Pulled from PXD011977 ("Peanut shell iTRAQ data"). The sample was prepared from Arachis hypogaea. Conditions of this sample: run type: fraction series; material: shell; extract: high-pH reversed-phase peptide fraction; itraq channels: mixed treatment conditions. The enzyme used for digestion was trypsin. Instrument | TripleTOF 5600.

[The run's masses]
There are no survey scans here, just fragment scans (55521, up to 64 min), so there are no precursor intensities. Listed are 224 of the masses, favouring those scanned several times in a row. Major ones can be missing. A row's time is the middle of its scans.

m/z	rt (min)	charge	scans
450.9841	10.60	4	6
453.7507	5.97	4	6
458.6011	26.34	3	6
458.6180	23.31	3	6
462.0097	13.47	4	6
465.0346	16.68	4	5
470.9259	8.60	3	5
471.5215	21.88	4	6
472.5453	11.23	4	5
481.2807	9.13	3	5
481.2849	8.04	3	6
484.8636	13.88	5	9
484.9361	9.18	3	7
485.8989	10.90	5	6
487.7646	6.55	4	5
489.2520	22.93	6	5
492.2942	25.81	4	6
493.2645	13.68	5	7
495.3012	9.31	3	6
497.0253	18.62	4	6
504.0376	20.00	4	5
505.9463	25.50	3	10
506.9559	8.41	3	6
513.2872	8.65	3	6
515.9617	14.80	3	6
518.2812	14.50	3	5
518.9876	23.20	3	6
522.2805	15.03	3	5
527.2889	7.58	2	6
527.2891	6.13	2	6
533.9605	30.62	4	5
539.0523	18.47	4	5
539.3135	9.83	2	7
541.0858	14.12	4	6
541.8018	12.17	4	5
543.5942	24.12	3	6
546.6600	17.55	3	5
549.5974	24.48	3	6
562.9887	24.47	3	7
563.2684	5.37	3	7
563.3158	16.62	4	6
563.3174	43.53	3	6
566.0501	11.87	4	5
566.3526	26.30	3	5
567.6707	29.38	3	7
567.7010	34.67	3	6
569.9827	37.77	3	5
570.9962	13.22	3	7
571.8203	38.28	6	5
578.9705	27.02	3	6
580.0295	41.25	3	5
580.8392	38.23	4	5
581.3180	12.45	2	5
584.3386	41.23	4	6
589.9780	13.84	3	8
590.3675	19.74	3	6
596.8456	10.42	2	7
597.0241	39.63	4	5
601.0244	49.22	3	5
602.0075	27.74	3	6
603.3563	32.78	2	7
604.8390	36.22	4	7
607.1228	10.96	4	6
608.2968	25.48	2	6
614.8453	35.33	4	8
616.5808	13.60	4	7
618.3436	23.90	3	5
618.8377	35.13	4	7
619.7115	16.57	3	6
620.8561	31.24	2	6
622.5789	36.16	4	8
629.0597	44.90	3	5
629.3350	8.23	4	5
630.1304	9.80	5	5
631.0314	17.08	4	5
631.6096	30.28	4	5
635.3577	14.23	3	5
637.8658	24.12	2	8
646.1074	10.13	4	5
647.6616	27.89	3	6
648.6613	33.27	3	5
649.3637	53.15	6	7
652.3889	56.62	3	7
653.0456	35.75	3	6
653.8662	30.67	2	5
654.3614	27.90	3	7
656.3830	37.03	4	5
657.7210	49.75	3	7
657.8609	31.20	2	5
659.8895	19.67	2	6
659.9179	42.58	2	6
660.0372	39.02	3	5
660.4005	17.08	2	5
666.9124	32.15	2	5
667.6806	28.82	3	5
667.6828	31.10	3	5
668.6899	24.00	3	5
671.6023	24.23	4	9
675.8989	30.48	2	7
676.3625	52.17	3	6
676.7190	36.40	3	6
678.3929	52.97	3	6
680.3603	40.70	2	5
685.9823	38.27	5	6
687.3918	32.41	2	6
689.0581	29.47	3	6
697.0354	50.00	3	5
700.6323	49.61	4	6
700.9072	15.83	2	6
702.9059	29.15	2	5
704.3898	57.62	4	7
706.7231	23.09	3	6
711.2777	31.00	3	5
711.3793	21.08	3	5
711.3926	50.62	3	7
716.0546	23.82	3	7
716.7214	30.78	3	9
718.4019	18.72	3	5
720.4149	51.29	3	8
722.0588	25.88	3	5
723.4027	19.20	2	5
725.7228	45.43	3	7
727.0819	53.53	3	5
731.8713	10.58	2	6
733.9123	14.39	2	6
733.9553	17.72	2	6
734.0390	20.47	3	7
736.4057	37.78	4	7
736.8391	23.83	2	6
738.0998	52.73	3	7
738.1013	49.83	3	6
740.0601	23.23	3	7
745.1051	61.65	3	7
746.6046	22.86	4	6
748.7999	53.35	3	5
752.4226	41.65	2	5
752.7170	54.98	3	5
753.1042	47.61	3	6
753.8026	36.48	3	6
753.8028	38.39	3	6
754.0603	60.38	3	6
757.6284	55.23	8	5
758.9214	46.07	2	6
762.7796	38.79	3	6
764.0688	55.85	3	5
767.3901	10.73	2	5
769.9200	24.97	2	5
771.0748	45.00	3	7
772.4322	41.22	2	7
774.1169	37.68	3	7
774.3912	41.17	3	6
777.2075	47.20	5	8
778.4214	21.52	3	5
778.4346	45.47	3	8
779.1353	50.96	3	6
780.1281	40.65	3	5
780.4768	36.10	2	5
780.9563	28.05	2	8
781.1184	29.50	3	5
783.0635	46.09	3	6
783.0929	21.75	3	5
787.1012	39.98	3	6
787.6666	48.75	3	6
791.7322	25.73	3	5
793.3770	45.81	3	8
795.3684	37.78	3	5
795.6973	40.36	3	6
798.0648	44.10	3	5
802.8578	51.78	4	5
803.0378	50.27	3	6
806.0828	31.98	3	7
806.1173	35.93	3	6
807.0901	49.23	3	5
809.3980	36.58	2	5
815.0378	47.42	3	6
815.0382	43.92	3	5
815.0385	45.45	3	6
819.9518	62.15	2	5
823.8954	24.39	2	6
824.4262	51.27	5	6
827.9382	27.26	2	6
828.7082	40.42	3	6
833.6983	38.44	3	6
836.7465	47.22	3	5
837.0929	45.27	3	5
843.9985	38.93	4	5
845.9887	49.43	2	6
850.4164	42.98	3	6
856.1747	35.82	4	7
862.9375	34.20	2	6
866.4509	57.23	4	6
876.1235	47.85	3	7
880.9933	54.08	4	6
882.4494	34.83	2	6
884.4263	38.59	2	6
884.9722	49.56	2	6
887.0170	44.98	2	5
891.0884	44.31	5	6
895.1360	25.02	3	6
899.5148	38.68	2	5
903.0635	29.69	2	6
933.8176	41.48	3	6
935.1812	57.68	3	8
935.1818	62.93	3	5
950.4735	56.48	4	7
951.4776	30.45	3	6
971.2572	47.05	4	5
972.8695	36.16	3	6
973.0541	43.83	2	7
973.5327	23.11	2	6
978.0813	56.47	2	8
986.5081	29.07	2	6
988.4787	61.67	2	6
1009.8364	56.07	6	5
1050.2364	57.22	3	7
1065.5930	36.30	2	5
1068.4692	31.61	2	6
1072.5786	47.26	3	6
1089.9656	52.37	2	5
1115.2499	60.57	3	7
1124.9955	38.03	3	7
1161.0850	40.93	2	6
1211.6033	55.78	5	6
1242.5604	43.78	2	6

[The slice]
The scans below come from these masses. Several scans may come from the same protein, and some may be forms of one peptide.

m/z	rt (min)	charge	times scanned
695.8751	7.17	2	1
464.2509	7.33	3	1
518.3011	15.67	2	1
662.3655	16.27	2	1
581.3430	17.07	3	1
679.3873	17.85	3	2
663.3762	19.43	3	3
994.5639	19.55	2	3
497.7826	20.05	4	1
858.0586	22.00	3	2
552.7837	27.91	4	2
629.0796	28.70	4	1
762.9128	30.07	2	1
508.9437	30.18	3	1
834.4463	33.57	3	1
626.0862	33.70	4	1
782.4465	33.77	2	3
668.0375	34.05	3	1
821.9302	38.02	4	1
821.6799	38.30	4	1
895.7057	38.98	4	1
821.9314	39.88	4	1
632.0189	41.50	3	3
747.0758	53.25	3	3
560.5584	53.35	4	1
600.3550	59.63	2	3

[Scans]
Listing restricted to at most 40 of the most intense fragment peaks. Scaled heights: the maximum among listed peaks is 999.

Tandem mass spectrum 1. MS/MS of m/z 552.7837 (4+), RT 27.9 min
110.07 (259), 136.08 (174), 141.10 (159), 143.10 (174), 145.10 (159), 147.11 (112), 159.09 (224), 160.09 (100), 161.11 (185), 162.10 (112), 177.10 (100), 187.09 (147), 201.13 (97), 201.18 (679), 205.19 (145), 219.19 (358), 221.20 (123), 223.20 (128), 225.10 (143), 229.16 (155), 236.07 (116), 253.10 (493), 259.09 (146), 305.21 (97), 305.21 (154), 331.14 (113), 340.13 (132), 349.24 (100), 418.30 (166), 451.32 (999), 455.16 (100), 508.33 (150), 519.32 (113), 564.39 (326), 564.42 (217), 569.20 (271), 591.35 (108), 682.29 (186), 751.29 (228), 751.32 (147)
Putative IDs:
  DHSDNLSLAGDGFDTVIK[+304.2054] | 85%
Fragment ions:
  110.07 H immonium
  225.10 a_2+
  253.10 b_2+
  305.21 whole tag
  340.13 b_3+
  451.32 y_1+
  569.20 b_5+
  682.29 b_6+
  751.29 b_7-H2O+

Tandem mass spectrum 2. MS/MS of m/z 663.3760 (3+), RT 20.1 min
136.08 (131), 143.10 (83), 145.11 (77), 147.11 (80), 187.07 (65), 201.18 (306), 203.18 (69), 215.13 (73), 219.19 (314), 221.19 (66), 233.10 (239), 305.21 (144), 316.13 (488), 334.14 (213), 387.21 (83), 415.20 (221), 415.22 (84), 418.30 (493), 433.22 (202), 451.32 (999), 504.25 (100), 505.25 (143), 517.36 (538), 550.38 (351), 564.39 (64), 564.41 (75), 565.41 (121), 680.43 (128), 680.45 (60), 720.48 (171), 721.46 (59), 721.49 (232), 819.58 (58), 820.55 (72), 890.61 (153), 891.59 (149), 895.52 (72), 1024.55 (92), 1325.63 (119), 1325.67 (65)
Putative IDs:
  [+304.2054]-LVYTNEN[+0.9840]GEIVK[+304.2054] | 90%
Fragment ions:
  136.08 Y immonium
  187.07 GE internal
  418.30 b_1+
  451.32 y_1+
  517.36 b_2+
  550.38 y_2+
  680.43 b_3+
  895.52 b_5+
  1024.55 b_6+
  1325.63 b_9+

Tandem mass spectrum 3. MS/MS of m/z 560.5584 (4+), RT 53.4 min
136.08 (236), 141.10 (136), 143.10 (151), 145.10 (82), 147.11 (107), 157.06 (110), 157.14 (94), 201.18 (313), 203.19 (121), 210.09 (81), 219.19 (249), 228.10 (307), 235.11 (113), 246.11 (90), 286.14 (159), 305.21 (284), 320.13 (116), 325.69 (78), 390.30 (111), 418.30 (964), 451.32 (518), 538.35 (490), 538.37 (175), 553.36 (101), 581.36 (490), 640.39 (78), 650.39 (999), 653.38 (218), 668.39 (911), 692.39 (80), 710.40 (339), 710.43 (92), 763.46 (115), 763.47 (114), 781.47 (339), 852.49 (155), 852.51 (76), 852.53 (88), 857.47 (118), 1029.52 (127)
Putative IDs:
  [+304.2054]-LYSIASSALGDFGDSK[+304.2054] | 99%
Fragment ions:
  136.08 Y immonium
  305.21 whole tag
  320.13 GDF internal
  390.30 a_1+
  418.30 b_1+
  451.32 y_1+
  538.35 y_2+
  553.36 a_2+
  581.36 b_2+
  640.39 a_3+
  650.39 b_3-H2O+
  653.38 y_3+
  668.39 b_3+
  692.39 y_4-H2O+
  710.40 y_4+
  763.47 b_4-H2O+
  781.47 b_4+
  852.51 b_5+
  857.47 y_5+
  1029.52 y_7+

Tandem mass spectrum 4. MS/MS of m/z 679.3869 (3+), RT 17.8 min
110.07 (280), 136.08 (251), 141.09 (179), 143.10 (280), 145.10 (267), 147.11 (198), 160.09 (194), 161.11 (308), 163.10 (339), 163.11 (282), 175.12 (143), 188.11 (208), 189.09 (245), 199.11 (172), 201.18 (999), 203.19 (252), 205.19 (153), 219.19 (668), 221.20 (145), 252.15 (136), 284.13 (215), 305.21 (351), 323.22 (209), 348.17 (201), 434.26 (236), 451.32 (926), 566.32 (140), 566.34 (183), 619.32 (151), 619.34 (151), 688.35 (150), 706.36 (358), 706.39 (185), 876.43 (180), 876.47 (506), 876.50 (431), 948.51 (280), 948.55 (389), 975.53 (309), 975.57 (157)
Putative IDs:
  [+304.2054]-EGQSIGVIPDGIDK[+304.2054] | 90%
Fragment ions:
  305.21 whole tag
  434.26 b_1+
  451.32 y_1+
  566.34 y_2+
  619.34 b_3+
  688.35 b_4-H2O+
  706.36 b_4+
  876.47 b_6+
  948.51 y_6+
  975.53 b_7+

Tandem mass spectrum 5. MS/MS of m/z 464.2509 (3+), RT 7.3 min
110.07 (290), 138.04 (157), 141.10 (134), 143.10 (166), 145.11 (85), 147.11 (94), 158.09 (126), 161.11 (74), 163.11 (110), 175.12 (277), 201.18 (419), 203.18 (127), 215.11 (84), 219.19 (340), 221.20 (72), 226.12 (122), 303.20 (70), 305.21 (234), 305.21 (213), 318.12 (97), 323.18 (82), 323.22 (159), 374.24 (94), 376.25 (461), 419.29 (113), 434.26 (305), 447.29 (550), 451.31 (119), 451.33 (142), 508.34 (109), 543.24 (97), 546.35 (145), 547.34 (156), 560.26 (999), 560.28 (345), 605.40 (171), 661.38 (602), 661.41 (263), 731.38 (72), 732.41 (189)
Putative IDs:
  [+304.2054]-AAVDAVPQC[+57.0215]R | 99%
Fragment ions:
  158.09 y_1-NH3+
  175.12 y_1+
  226.12 PQ internal
  305.21 whole tag
  318.12 y_2-NH3+
  376.25 b_1+
  419.29 a_2+
  447.29 b_2+
  543.24 y_4-NH3+
  546.35 b_3+
  560.26 y_4+
  661.38 b_4+
  732.41 b_5+

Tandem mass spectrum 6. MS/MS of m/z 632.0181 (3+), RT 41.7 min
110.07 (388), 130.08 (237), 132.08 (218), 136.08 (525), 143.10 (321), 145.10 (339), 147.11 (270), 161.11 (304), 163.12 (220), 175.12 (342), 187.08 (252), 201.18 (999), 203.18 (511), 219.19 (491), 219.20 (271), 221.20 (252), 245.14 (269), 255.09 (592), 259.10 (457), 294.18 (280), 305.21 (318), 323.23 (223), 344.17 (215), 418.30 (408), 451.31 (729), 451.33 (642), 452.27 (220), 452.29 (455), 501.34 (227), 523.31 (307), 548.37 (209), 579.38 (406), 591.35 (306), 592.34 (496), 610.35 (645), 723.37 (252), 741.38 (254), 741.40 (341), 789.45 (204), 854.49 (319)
Putative IDs:
  [+304.2054]-FASMIADAGFQK[+304.2054] | 99%
Fragment ions:
  305.21 whole tag
  451.31 y_1+
  523.31 b_2+
  579.38 y_2+
  592.34 b_3-H2O+
  610.35 b_3+
  723.37 b_4-H2O+
  741.40 b_4+
  854.49 b_5+

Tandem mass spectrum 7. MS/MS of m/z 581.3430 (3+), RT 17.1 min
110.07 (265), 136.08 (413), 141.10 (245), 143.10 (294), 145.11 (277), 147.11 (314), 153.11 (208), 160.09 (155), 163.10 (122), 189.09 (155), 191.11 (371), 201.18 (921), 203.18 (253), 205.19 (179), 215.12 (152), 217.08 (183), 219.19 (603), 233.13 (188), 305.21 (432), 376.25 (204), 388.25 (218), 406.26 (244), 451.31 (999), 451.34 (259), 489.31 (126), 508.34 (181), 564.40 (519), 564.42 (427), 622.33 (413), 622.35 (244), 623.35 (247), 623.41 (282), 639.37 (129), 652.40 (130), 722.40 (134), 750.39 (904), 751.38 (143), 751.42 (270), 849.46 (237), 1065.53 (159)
Putative IDs:
  [+304.2054]-TTDQVSEILK[+304.2054] | 99%
Fragment ions:
  305.21 whole tag
  406.26 b_1+
  451.31 y_1+
  564.40 y_2+
  622.33 b_3+
  750.39 b_4+
  849.46 b_5+
  1065.53 b_7+

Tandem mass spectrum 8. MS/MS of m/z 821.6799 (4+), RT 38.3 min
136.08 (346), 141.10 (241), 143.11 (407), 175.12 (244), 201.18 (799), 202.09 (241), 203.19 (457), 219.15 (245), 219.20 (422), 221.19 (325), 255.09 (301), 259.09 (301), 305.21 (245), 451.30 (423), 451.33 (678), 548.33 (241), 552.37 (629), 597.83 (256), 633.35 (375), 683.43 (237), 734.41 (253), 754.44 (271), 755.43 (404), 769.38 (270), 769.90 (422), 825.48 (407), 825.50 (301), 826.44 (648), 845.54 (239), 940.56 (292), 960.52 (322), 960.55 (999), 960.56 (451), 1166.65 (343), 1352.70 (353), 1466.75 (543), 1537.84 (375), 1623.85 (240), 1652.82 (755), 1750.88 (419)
Putative IDs:
  [+304.2054]-SRPTVN[+0.9840]SFASNANVFNSNFVAAMTK[+304.2054] | 85%
Fragment ions:
  552.37 y_2+
  597.83 b_8++
  633.35 b_9++
  754.44 y_4+
  825.48 y_5+
  826.44 b_13++
  960.55 b_6+
  1352.70 b_10+
  1466.75 b_11+
  1750.88 b_14+

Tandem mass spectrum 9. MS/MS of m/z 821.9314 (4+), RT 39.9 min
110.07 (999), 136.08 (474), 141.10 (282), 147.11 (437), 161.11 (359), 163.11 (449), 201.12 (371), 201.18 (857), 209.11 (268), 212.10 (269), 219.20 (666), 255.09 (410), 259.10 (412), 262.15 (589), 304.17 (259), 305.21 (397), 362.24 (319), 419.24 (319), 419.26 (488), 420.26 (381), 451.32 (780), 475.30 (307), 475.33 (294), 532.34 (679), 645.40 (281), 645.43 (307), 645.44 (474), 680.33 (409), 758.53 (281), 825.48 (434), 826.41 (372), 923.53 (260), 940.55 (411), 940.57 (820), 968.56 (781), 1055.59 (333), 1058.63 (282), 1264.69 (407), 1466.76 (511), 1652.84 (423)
Putative IDs: no confident match

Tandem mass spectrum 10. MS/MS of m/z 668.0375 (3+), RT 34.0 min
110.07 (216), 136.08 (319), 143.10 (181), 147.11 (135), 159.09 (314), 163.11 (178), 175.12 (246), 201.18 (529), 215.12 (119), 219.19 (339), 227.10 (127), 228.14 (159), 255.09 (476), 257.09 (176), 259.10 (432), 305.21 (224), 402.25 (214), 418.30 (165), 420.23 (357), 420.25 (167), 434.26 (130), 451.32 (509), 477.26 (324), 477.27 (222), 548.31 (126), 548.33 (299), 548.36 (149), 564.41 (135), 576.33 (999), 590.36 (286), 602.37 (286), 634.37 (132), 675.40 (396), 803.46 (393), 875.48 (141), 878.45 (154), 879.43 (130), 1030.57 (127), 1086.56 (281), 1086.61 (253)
Putative IDs:
  [+304.2054]-DGVVQLGGPSWTVGLGR | 99%
Fragment ions:
  159.09 W immonium
  175.12 y_1+
  228.14 VQ internal
  305.21 whole tag
  402.25 y_4+
  420.23 b_1+
  477.26 b_2+
  548.33 a_3+
  576.33 b_3+
  602.37 y_6+
  675.40 b_4+
  803.46 b_5+
  875.48 y_8+
  1030.57 b_8+
  1086.56 y_11+

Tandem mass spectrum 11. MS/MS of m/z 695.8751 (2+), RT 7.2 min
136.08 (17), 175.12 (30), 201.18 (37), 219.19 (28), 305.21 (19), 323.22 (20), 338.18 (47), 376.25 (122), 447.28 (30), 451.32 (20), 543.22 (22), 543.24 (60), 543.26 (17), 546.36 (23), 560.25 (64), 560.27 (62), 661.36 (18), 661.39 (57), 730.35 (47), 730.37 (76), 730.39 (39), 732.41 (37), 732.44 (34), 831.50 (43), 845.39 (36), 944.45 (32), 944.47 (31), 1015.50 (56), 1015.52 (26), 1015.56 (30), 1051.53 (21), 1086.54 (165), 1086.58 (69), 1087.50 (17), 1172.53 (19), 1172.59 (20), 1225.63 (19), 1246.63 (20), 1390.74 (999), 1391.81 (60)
The same neutral mass as scan 5, in a different charge state and at about the same time. Recurring here: scan 5's b_1+, b_2+, b_3+, b_4+, b_5+, y_1+ and y_4+.
Putative IDs:
  [+304.2054]-AAVDAVPQC[+57.0215]R | 99%
Fragment ions:
  175.12 y_1+
  305.21 whole tag
  376.25 b_1+
  447.28 b_2+
  543.24 y_4-NH3+
  546.36 b_3+
  560.25 y_4+
  661.39 b_4+
  730.37 y_6+
  732.41 b_5+
  831.50 b_6+
  845.39 y_7+
  944.47 y_8+
  1015.50 y_9+
  1390.74 precursor+

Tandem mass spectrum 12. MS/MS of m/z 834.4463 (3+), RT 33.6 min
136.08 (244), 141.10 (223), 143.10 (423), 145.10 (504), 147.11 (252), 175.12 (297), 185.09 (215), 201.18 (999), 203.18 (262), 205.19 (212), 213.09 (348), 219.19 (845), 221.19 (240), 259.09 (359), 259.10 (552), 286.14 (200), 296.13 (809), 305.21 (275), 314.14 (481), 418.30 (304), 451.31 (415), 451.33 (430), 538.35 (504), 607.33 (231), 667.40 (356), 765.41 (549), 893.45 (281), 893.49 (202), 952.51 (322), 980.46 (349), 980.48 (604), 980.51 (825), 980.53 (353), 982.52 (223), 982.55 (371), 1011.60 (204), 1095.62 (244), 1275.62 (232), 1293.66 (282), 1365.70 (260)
Putative IDs:
  [+304.2054]-SSQSAAGSPDTIISDLESK[+304.2054] | 99%
Fragment ions:
  296.13 PDT-H2O internal
  314.14 PDT internal
  451.33 y_1+
  538.35 y_2+
  607.33 b_3+
  667.40 y_3+
  765.41 b_5+
  893.45 b_7+
  952.51 a_8+
  980.51 b_8+
  982.52 y_6+
  1095.62 y_7+
  1275.62 b_11-H2O+

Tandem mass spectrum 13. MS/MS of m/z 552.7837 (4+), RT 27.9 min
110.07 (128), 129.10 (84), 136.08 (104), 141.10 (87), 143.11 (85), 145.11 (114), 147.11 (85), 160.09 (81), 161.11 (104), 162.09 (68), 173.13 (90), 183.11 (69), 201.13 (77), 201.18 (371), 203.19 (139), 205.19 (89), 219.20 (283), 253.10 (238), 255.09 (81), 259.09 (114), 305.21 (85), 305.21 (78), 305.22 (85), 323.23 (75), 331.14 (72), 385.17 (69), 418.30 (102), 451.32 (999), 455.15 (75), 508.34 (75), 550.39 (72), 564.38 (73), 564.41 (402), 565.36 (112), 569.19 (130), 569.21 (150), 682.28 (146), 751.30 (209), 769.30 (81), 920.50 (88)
Same precursor as scan 1 and at about the same time. The peaks in common include scan 1's b_2+, b_5+, b_6+ and y_1+.
Putative IDs:
  DHSDNLSLAGDGFDTVIK[+304.2054] | 90%
Fragment ions:
  110.07 H immonium
  253.10 b_2+
  305.21 whole tag
  451.32 y_1+
  455.15 b_4+
  564.41 y_2+
  569.19 b_5+
  682.28 b_6+
  751.30 b_7-H2O+
  769.30 b_7+

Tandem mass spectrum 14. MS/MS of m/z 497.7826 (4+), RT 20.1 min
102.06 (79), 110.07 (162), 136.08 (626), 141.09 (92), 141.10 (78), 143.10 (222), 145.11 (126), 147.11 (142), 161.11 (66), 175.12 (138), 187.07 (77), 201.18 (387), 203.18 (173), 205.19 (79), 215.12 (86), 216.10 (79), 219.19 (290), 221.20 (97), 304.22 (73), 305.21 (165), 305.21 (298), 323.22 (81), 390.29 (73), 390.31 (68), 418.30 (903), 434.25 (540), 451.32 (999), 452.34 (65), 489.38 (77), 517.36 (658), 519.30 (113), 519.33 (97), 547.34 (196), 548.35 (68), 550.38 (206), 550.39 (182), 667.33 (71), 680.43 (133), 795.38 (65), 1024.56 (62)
The same neutral mass as scan 2, at another charge and at about the same time. Shared peaks include that scan's b_1+, b_2+, b_3+, b_6+, y_1+ and y_2+.
Putative IDs:
  [+304.2054]-LVYTNEN[+0.9840]GEIVK[+304.2054] | 80%
  [+304.2054]-LVYTN[+0.9840]ENGEIVK[+304.2054] | 5%
Fragment ions under the best match:
  102.06 E immonium
  136.08 Y immonium
  187.07 GE internal
  305.21 whole tag
  390.31 a_1+
  418.30 b_1+
  451.32 y_1+
  489.38 a_2+
  517.36 b_2+
  550.39 y_2+
  680.43 b_3+
  1024.56 b_6+

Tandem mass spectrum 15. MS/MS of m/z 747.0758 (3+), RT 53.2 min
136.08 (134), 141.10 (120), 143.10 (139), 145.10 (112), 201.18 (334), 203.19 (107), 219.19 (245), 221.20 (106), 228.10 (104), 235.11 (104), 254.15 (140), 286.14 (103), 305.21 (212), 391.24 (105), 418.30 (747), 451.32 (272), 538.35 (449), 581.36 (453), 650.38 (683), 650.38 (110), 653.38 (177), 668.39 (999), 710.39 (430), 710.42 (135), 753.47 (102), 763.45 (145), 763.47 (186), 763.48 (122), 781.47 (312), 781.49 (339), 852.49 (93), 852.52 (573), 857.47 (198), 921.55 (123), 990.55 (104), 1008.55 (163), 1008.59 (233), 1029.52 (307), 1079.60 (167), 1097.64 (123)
Same neutral mass as scan 3, in a different charge state and at about the same time. Recurring here: that scan's b_3+, b_5+, y_1+, y_2+, y_3+, y_4+, y_5+ and y_7+.
Putative IDs:
  [+304.2054]-LYSIASSALGDFGDSK[+304.2054] | 99%
Fragment ions:
  136.08 Y immonium
  286.14 LGD internal
  305.21 whole tag
  418.30 b_1+
  451.32 y_1+
  538.35 y_2+
  581.36 b_2+
  650.38 b_3-H2O+
  653.38 y_3+
  668.39 b_3+
  710.39 y_4+
  763.47 b_4-H2O+
  852.52 b_5+
  857.47 y_5+
  1029.52 y_7+
  1079.60 b_8-H2O+

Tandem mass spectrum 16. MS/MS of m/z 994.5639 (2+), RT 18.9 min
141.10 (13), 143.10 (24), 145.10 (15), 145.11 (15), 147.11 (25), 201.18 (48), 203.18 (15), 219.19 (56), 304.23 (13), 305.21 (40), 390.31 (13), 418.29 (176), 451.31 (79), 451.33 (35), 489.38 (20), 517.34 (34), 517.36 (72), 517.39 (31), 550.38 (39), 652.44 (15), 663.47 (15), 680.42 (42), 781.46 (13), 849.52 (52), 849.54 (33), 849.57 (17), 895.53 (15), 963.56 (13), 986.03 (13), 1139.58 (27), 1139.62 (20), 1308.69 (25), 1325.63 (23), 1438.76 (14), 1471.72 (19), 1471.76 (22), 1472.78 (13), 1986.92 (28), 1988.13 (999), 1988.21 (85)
Same neutral mass as scan 2, at another charge. The peaks in common include that scan's b_1+, b_2+, b_3+, b_5+, b_9+, y_1+ and y_2+.
Putative IDs:
  [+304.2054]-LVYTNEN[+0.9840]GEIVK[+304.2054] | 80%
  [+304.2054]-LVYTN[+0.9840]ENGEIVK[+304.2054] | 5%
Fragment ions under the best match:
  305.21 whole tag
  418.29 b_1+
  451.31 y_1+
  517.36 b_2+
  550.38 y_2+
  652.44 a_3+
  663.47 y_3+
  680.42 b_3+
  781.46 b_4+
  849.54 y_5+
  895.53 b_5+
  986.03 precursor-NH3++
  1139.58 b_7+
  1308.69 y_9+
  1325.63 b_9+
  1438.76 b_10+
  1471.76 y_10+

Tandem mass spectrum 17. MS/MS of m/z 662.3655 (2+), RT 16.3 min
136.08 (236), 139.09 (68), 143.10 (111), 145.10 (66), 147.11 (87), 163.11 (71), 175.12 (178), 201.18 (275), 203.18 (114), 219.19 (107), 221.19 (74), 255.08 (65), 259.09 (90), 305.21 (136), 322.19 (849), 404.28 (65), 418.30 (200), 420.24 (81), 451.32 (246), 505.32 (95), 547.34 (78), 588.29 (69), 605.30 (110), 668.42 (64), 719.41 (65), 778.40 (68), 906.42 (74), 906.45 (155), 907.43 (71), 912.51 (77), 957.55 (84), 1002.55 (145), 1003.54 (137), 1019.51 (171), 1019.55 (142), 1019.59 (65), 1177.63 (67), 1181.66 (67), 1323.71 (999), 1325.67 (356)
Putative IDs:
  [+304.2054]-LETAPADFR | 99%
Fragment ions:
  175.12 y_1+
  305.21 whole tag
  322.19 y_2+
  418.30 b_1+
  547.34 b_2+
  588.29 y_5-NH3+
  605.30 y_5+
  719.41 b_4+
  906.45 y_8+
  1002.55 b_7+
  1323.71 precursor+

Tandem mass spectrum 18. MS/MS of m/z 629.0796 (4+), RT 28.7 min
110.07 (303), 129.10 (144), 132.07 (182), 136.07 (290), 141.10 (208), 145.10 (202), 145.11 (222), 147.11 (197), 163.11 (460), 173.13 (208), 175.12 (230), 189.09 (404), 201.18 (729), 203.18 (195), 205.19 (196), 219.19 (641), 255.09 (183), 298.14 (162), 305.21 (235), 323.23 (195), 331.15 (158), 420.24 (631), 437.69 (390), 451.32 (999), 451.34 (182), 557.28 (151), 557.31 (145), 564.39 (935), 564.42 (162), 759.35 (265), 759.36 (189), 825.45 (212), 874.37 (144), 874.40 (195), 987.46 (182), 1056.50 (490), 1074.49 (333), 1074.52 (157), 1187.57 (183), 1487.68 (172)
Relative to scan 1, the neutral mass is about 305.18 Da heavier. Shared peaks include scan 1's y_1+. Shifted by that mass: that scan's b_5+ to 874.40, b_6+ to 987.46.
Putative IDs:
  [+304.2054]-DHSDN[+0.9840]LSLAGDGFDTVIK[+304.2054] | 98%
Fragment ions:
  110.07 H immonium
  305.21 whole tag
  420.24 b_1+
  437.69 b_5++
  451.32 y_1+
  557.28 b_2+
  564.39 y_2+
  759.36 b_4+
  874.40 b_5+
  987.46 b_6+
  1056.50 b_7-H2O+
  1074.49 b_7+
  1187.57 b_8+
  1487.68 b_12+

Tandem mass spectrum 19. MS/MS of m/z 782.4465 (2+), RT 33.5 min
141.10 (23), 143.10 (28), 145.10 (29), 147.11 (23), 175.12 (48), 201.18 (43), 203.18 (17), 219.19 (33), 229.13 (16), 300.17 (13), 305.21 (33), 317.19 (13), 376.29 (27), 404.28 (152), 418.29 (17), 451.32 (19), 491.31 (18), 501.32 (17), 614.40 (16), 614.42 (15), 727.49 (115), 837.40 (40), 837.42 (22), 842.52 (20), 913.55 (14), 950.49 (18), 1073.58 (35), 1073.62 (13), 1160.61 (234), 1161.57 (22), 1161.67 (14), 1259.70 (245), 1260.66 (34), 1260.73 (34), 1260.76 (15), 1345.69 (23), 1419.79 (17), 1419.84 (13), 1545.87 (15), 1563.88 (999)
Putative IDs:
  [+304.2054]-VSC[+57.0215]ADILALAAR | 85%
Fragment ions:
  175.12 y_1+
  229.13 y_2-NH3+
  300.17 y_3-NH3+
  305.21 whole tag
  317.19 y_3+
  376.29 a_1+
  404.28 b_1+
  491.31 b_2+
  501.32 y_5+
  614.40 y_6+
  727.49 y_7+
  837.40 b_5+
  842.52 y_8+
  913.55 y_9+
  950.49 b_6+
  1073.58 y_10+
  1160.61 y_11+
  1563.88 precursor+

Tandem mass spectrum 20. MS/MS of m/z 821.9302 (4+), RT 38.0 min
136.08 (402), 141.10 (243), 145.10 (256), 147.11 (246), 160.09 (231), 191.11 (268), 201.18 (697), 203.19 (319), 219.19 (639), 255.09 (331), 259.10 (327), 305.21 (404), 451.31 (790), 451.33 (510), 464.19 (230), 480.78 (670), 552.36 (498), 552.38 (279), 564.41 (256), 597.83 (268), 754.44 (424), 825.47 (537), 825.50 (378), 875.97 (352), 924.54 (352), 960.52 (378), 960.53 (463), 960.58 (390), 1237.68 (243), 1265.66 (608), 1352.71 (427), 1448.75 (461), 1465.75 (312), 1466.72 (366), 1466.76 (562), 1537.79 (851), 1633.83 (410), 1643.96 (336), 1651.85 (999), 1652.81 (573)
Putative IDs:
  [+304.2054]-SRPTVN[+0.9840]SFASNAN[+0.9840]VFNSNFVAAMTK[+304.2054] | 30%
  [+304.2054]-SRPTVN[+0.9840]SFASNANVFNSNFVAAMTK[+304.2054] isolated at M+1 | 25%
  [+304.2054]-SRPTVN[+0.9840]SFASNANVFN[+0.9840]SNFVAAMTK[+304.2054] | 15%
  [+304.2054]-SRPTVN[+0.9840]SFASNANVFNSN[+0.9840]FVAAMTK[+304.2054] | 10%
Fragment ions under the best match:
  305.21 whole tag
  451.31 y_1+
  480.78 b_6++
  552.36 y_2+
  597.83 b_8++
  754.44 y_4+
  825.47 y_5+
  924.54 y_6+
  960.53 b_6+
  1237.68 a_9+
  1265.66 b_9+
  1352.71 b_10+
  1448.75 b_11-H2O+
  1466.76 b_11+
  1537.79 b_12+
  1652.81 b_13+

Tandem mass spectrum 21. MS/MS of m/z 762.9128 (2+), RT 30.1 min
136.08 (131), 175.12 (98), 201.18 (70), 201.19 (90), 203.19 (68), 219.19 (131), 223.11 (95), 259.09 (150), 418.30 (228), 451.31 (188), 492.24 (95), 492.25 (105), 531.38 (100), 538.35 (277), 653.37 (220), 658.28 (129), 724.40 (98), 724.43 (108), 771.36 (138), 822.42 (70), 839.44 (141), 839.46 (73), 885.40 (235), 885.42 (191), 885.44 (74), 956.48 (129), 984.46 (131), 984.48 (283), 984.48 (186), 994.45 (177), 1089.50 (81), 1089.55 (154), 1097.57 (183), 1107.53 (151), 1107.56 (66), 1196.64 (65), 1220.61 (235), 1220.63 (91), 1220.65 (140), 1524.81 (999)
Putative IDs:
  [+304.2054]-LITANTDWMR | 90%
Fragment ions:
  175.12 y_1+
  418.30 b_1+
  492.24 y_3+
  531.38 b_2+
  994.45 y_8+
  1089.50 y_9-H2O+
  1107.53 y_9+
  1524.81 precursor+

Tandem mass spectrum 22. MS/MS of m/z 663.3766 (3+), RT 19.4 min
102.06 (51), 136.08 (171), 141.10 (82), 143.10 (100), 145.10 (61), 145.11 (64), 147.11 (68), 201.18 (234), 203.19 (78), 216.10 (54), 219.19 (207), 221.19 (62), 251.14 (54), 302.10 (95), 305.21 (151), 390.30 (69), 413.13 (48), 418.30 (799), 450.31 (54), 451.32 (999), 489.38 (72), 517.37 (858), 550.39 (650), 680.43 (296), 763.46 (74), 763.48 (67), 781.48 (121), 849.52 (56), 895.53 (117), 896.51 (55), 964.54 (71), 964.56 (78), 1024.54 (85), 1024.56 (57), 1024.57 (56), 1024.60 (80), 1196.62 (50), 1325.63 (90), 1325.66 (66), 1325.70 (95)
The same precursor as scan 2. Recurring here: scan 2's b_1+, b_2+, b_3+, b_5+, b_6+, y_1+ and y_2+.
Putative IDs:
  [+304.2054]-LVYTNEN[+0.9840]GEIVK[+304.2054] | 90%
Fragment ions:
  102.06 E immonium
  136.08 Y immonium
  216.10 TN internal
  302.10 EN[+0.9840]G internal
  305.21 whole tag
  390.30 a_1+
  418.30 b_1+
  451.32 y_1+
  489.38 a_2+
  517.37 b_2+
  550.39 y_2+
  680.43 b_3+
  763.46 b_4-H2O+
  781.48 b_4+
  849.52 y_5+
  895.53 b_5+
  964.56 y_6+
  1024.56 b_6+
  1196.62 b_8+
  1325.66 b_9+

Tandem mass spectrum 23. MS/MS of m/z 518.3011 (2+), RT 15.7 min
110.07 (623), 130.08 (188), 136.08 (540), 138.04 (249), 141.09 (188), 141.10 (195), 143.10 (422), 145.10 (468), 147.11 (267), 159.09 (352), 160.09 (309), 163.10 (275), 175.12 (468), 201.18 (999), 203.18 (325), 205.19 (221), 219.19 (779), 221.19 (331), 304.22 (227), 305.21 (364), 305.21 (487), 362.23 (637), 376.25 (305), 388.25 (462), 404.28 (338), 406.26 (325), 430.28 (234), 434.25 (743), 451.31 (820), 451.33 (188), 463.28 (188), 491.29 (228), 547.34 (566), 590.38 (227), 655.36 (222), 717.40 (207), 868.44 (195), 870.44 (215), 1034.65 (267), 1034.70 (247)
Putative IDs: no peptide assigned

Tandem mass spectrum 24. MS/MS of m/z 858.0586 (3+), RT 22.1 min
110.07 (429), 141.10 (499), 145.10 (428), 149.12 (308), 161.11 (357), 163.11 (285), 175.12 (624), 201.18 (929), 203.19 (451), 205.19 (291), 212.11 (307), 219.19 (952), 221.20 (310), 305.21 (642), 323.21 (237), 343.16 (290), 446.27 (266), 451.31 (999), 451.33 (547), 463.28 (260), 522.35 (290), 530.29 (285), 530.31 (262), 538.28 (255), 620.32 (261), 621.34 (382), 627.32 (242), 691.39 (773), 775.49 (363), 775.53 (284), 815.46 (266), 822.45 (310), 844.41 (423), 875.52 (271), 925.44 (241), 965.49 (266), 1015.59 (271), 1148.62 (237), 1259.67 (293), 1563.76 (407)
Putative IDs:
  [+304.2054]-SASAGATM[+15.9949]PPGSPSGSDASDC[+57.0215]SVR | 40%
  [+304.2054]-ARDYNQGGSRC[+57.0215]GGM[+15.9949]HGDGGGSR | 20%
Fragment ions under the best match:
  175.12 y_1+
  305.21 whole tag
  463.28 b_2+
  621.34 b_4+

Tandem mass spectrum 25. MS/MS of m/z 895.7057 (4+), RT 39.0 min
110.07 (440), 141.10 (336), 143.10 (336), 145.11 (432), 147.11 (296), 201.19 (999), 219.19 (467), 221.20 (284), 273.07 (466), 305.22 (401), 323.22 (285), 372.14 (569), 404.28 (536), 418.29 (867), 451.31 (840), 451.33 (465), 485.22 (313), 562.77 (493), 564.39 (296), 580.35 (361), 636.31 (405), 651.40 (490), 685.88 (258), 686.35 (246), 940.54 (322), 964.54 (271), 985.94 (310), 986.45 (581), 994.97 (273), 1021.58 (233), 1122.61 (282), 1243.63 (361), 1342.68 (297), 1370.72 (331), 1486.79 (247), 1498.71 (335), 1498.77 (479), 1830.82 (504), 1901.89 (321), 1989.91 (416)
Putative IDs:
  [+304.2054]-LFFHDC[+57.0215]FVQGC[+57.0215]DASVLVASTGANQAEK[+304.2054] | 90%
Fragment ions:
  418.29 b_1+
  451.31 y_1+
  562.77 b_6++
  580.35 y_2+
  636.31 b_7++
  651.40 y_3+
  964.54 y_6+
  985.94 b_14-H2O++
  986.45 b_14-NH3++
  1122.61 y_8+
  1498.77 b_9+
  1830.82 b_12+
  1901.89 b_13+

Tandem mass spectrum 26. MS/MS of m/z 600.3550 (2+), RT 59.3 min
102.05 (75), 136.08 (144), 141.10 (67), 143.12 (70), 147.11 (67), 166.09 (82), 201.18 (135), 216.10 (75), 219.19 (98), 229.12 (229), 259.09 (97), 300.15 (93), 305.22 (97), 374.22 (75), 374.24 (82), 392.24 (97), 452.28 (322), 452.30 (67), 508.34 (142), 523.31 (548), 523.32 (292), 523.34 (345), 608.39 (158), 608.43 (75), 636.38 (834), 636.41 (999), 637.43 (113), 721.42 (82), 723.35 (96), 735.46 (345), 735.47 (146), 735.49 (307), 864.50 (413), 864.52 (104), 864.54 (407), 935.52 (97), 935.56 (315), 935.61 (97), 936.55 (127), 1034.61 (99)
Putative IDs:
  [+304.2054]-FAIVEAVF | 99%
Fragment ions:
  166.09 y_1+
  305.22 whole tag
  452.28 b_1+
  523.32 b_2+
  636.41 b_3+
  735.47 b_4+
  864.52 b_5+
  935.56 b_6+
  1034.61 b_7+

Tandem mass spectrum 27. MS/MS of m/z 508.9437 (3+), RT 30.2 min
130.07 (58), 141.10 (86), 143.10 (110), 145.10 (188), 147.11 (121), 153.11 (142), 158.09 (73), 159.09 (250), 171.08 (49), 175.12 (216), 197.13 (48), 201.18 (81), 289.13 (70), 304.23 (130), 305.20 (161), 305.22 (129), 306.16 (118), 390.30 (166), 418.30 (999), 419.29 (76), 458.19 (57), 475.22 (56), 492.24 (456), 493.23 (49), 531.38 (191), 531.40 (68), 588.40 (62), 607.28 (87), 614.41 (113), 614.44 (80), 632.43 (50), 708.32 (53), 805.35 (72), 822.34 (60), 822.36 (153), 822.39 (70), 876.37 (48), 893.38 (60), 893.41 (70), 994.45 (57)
Same neutral mass as scan 21, in a different charge state and at about the same time. Shared peaks include scan 21's b_1+, b_2+, y_1+, y_3+ and y_8+.
Putative IDs:
  [+304.2054]-LITANTDWMR | 99%
Fragment ions:
  158.09 y_1-NH3+
  159.09 W immonium
  175.12 y_1+
  289.13 y_2-NH3+
  306.16 y_2+
  390.30 a_1+
  418.30 b_1+
  475.22 y_3-NH3+
  492.24 y_3+
  531.38 b_2+
  614.41 b_3-H2O+
  632.43 b_3+
  708.32 y_5+
  822.36 y_6+
  876.37 y_7-NH3+
  893.41 y_7+
  994.45 y_8+

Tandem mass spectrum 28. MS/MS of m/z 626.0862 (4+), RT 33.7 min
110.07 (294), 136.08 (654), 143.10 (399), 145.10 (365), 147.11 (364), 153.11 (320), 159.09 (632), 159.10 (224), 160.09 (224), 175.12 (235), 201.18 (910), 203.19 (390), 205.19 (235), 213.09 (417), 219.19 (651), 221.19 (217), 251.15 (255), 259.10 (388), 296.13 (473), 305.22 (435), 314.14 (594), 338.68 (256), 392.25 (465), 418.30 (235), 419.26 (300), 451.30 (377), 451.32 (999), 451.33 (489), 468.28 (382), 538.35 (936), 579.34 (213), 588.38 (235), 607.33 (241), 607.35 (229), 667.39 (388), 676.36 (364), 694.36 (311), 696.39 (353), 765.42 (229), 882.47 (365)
Same neutral mass as scan 12, in a different charge state and at about the same time. Recurring here: that scan's b_3+, y_1+, y_2+ and y_3+.
Putative IDs:
  [+304.2054]-SSQSAAGSPDTIISDLESK[+304.2054] | 90%
Fragment ions:
  392.25 b_1+
  451.32 y_1+
  538.35 y_2+
  579.34 a_3+
  607.33 b_3+
  667.39 y_3+
  676.36 b_4-H2O+
  694.36 b_4+

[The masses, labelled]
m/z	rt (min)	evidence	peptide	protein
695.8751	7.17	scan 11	[+304.2054]-AAVDAVPQC[+57.0215]R	Peroxidase (A0A445ETI3)
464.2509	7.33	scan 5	[+304.2054]-AAVDAVPQC[+57.0215]R	Peroxidase (A0A445ETI3)
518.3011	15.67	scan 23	not assigned	-
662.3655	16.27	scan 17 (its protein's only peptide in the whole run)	[+304.2054]-LETAPADFR	Cytochrome c oxidase subunit 6b-1 (A0A444Y9E9) (rests on one peptide)
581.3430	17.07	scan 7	[+304.2054]-TTDQVSEILK[+304.2054]	D-2-hydroxyglutarate dehydrogenase (A0A444WRD4)
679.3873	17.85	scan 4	[+304.2054]-EGQSIGVIPDGIDK[+304.2054]	-
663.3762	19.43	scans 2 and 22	[+304.2054]-LVYTNEN[+0.9840]GEIVK[+304.2054]	Ferredoxin--NADP reductase, chloroplastic (A0A445EUV7)
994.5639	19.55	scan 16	[+304.2054]-LVYTNEN[+0.9840]GEIVK[+304.2054] (site uncertain)	Ferredoxin--NADP reductase, chloroplastic (A0A445EUV7)
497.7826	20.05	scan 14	[+304.2054]-LVYTNEN[+0.9840]GEIVK[+304.2054] (site uncertain)	Ferredoxin--NADP reductase, chloroplastic (A0A445EUV7)
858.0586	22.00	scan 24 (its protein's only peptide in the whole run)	[+304.2054]-SASAGATM[+15.9949]PPGSPSGSDASDC[+57.0215]SVR (only a guess)	Uncharacterized protein (A0A445ET62), if the peptide is right (rests on one peptide)
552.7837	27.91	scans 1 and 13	DHSDNLSLAGDGFDTVIK[+304.2054]	Peroxidase (A0A445ETI3)
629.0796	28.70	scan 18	[+304.2054]-DHSDN[+0.9840]LSLAGDGFDTVIK[+304.2054]	Peroxidase (A0A445ETI3)
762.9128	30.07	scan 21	[+304.2054]-LITANTDWMR	D-2-hydroxyglutarate dehydrogenase (A0A444WRD4)
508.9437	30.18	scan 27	[+304.2054]-LITANTDWMR	D-2-hydroxyglutarate dehydrogenase (A0A444WRD4)
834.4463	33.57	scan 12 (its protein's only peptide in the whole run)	[+304.2054]-SSQSAAGSPDTIISDLESK[+304.2054]	Anamorsin homolog (A0A445E3L1) (rests on one peptide)
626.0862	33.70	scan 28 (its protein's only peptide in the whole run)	[+304.2054]-SSQSAAGSPDTIISDLESK[+304.2054]	Anamorsin homolog (A0A445E3L1) (rests on one peptide)
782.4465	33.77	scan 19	[+304.2054]-VSC[+57.0215]ADILALAAR	Peroxidase (A0A445ETI3)
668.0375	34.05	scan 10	[+304.2054]-DGVVQLGGPSWTVGLGR	a variant or close relative of Peroxidase (A0A445ETI3)
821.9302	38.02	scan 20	[+304.2054]-SRPTVN[+0.9840]SFASNAN[+0.9840]VFNSNFVAAMTK[+304.2054] (only a guess)	Peroxidase (A0A445ETI3), if the peptide is right
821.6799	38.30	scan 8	[+304.2054]-SRPTVN[+0.9840]SFASNANVFNSNFVAAMTK[+304.2054]	Peroxidase (A0A445ETI3)
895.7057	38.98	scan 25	[+304.2054]-LFFHDC[+57.0215]FVQGC[+57.0215]DASVLVASTGANQAEK[+304.2054]	Peroxidase (A0A445ETI3)
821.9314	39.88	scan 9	not assigned	-
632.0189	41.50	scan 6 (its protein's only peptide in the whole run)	[+304.2054]-FASMIADAGFQK[+304.2054]	COQ5 (rests on one peptide)
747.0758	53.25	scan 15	[+304.2054]-LYSIASSALGDFGDSK[+304.2054]	Ferredoxin--NADP reductase, chloroplastic (A0A445EUV7)
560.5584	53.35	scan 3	[+304.2054]-LYSIASSALGDFGDSK[+304.2054]	Ferredoxin--NADP reductase, chloroplastic (A0A445EUV7)
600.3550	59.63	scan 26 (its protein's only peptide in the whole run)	[+304.2054]-FAIVEAVF	SMP-30/Gluconolactonase/LRE-like region domain-containing protein (A0A444XHY4) (rests on one peptide)

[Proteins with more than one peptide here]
- Scans 1, 5, 8, 10, 11, 13, 18, 19 and 25: 6 peptides of Peroxidase (Ahy_A01g003432, A0A445ETI3) or of its close relatives. Scan 20 may belong here too.
- Scans 2, 3, 14, 15, 16 and 22: 2 peptides of Ferredoxin--NADP reductase, chloroplastic (Ahy_A01g003976, A0A445EUV7). These scans cover residues 143-158 and 167-178 of its 363 residues.
- Scans 7, 21 and 27: 2 peptides of D-2-hydroxyglutarate dehydrogenase (Ahy_Scaffold1g106690, A0A444WRD4). These scans cover residues 144-153 and 167-176 of its 584 residues.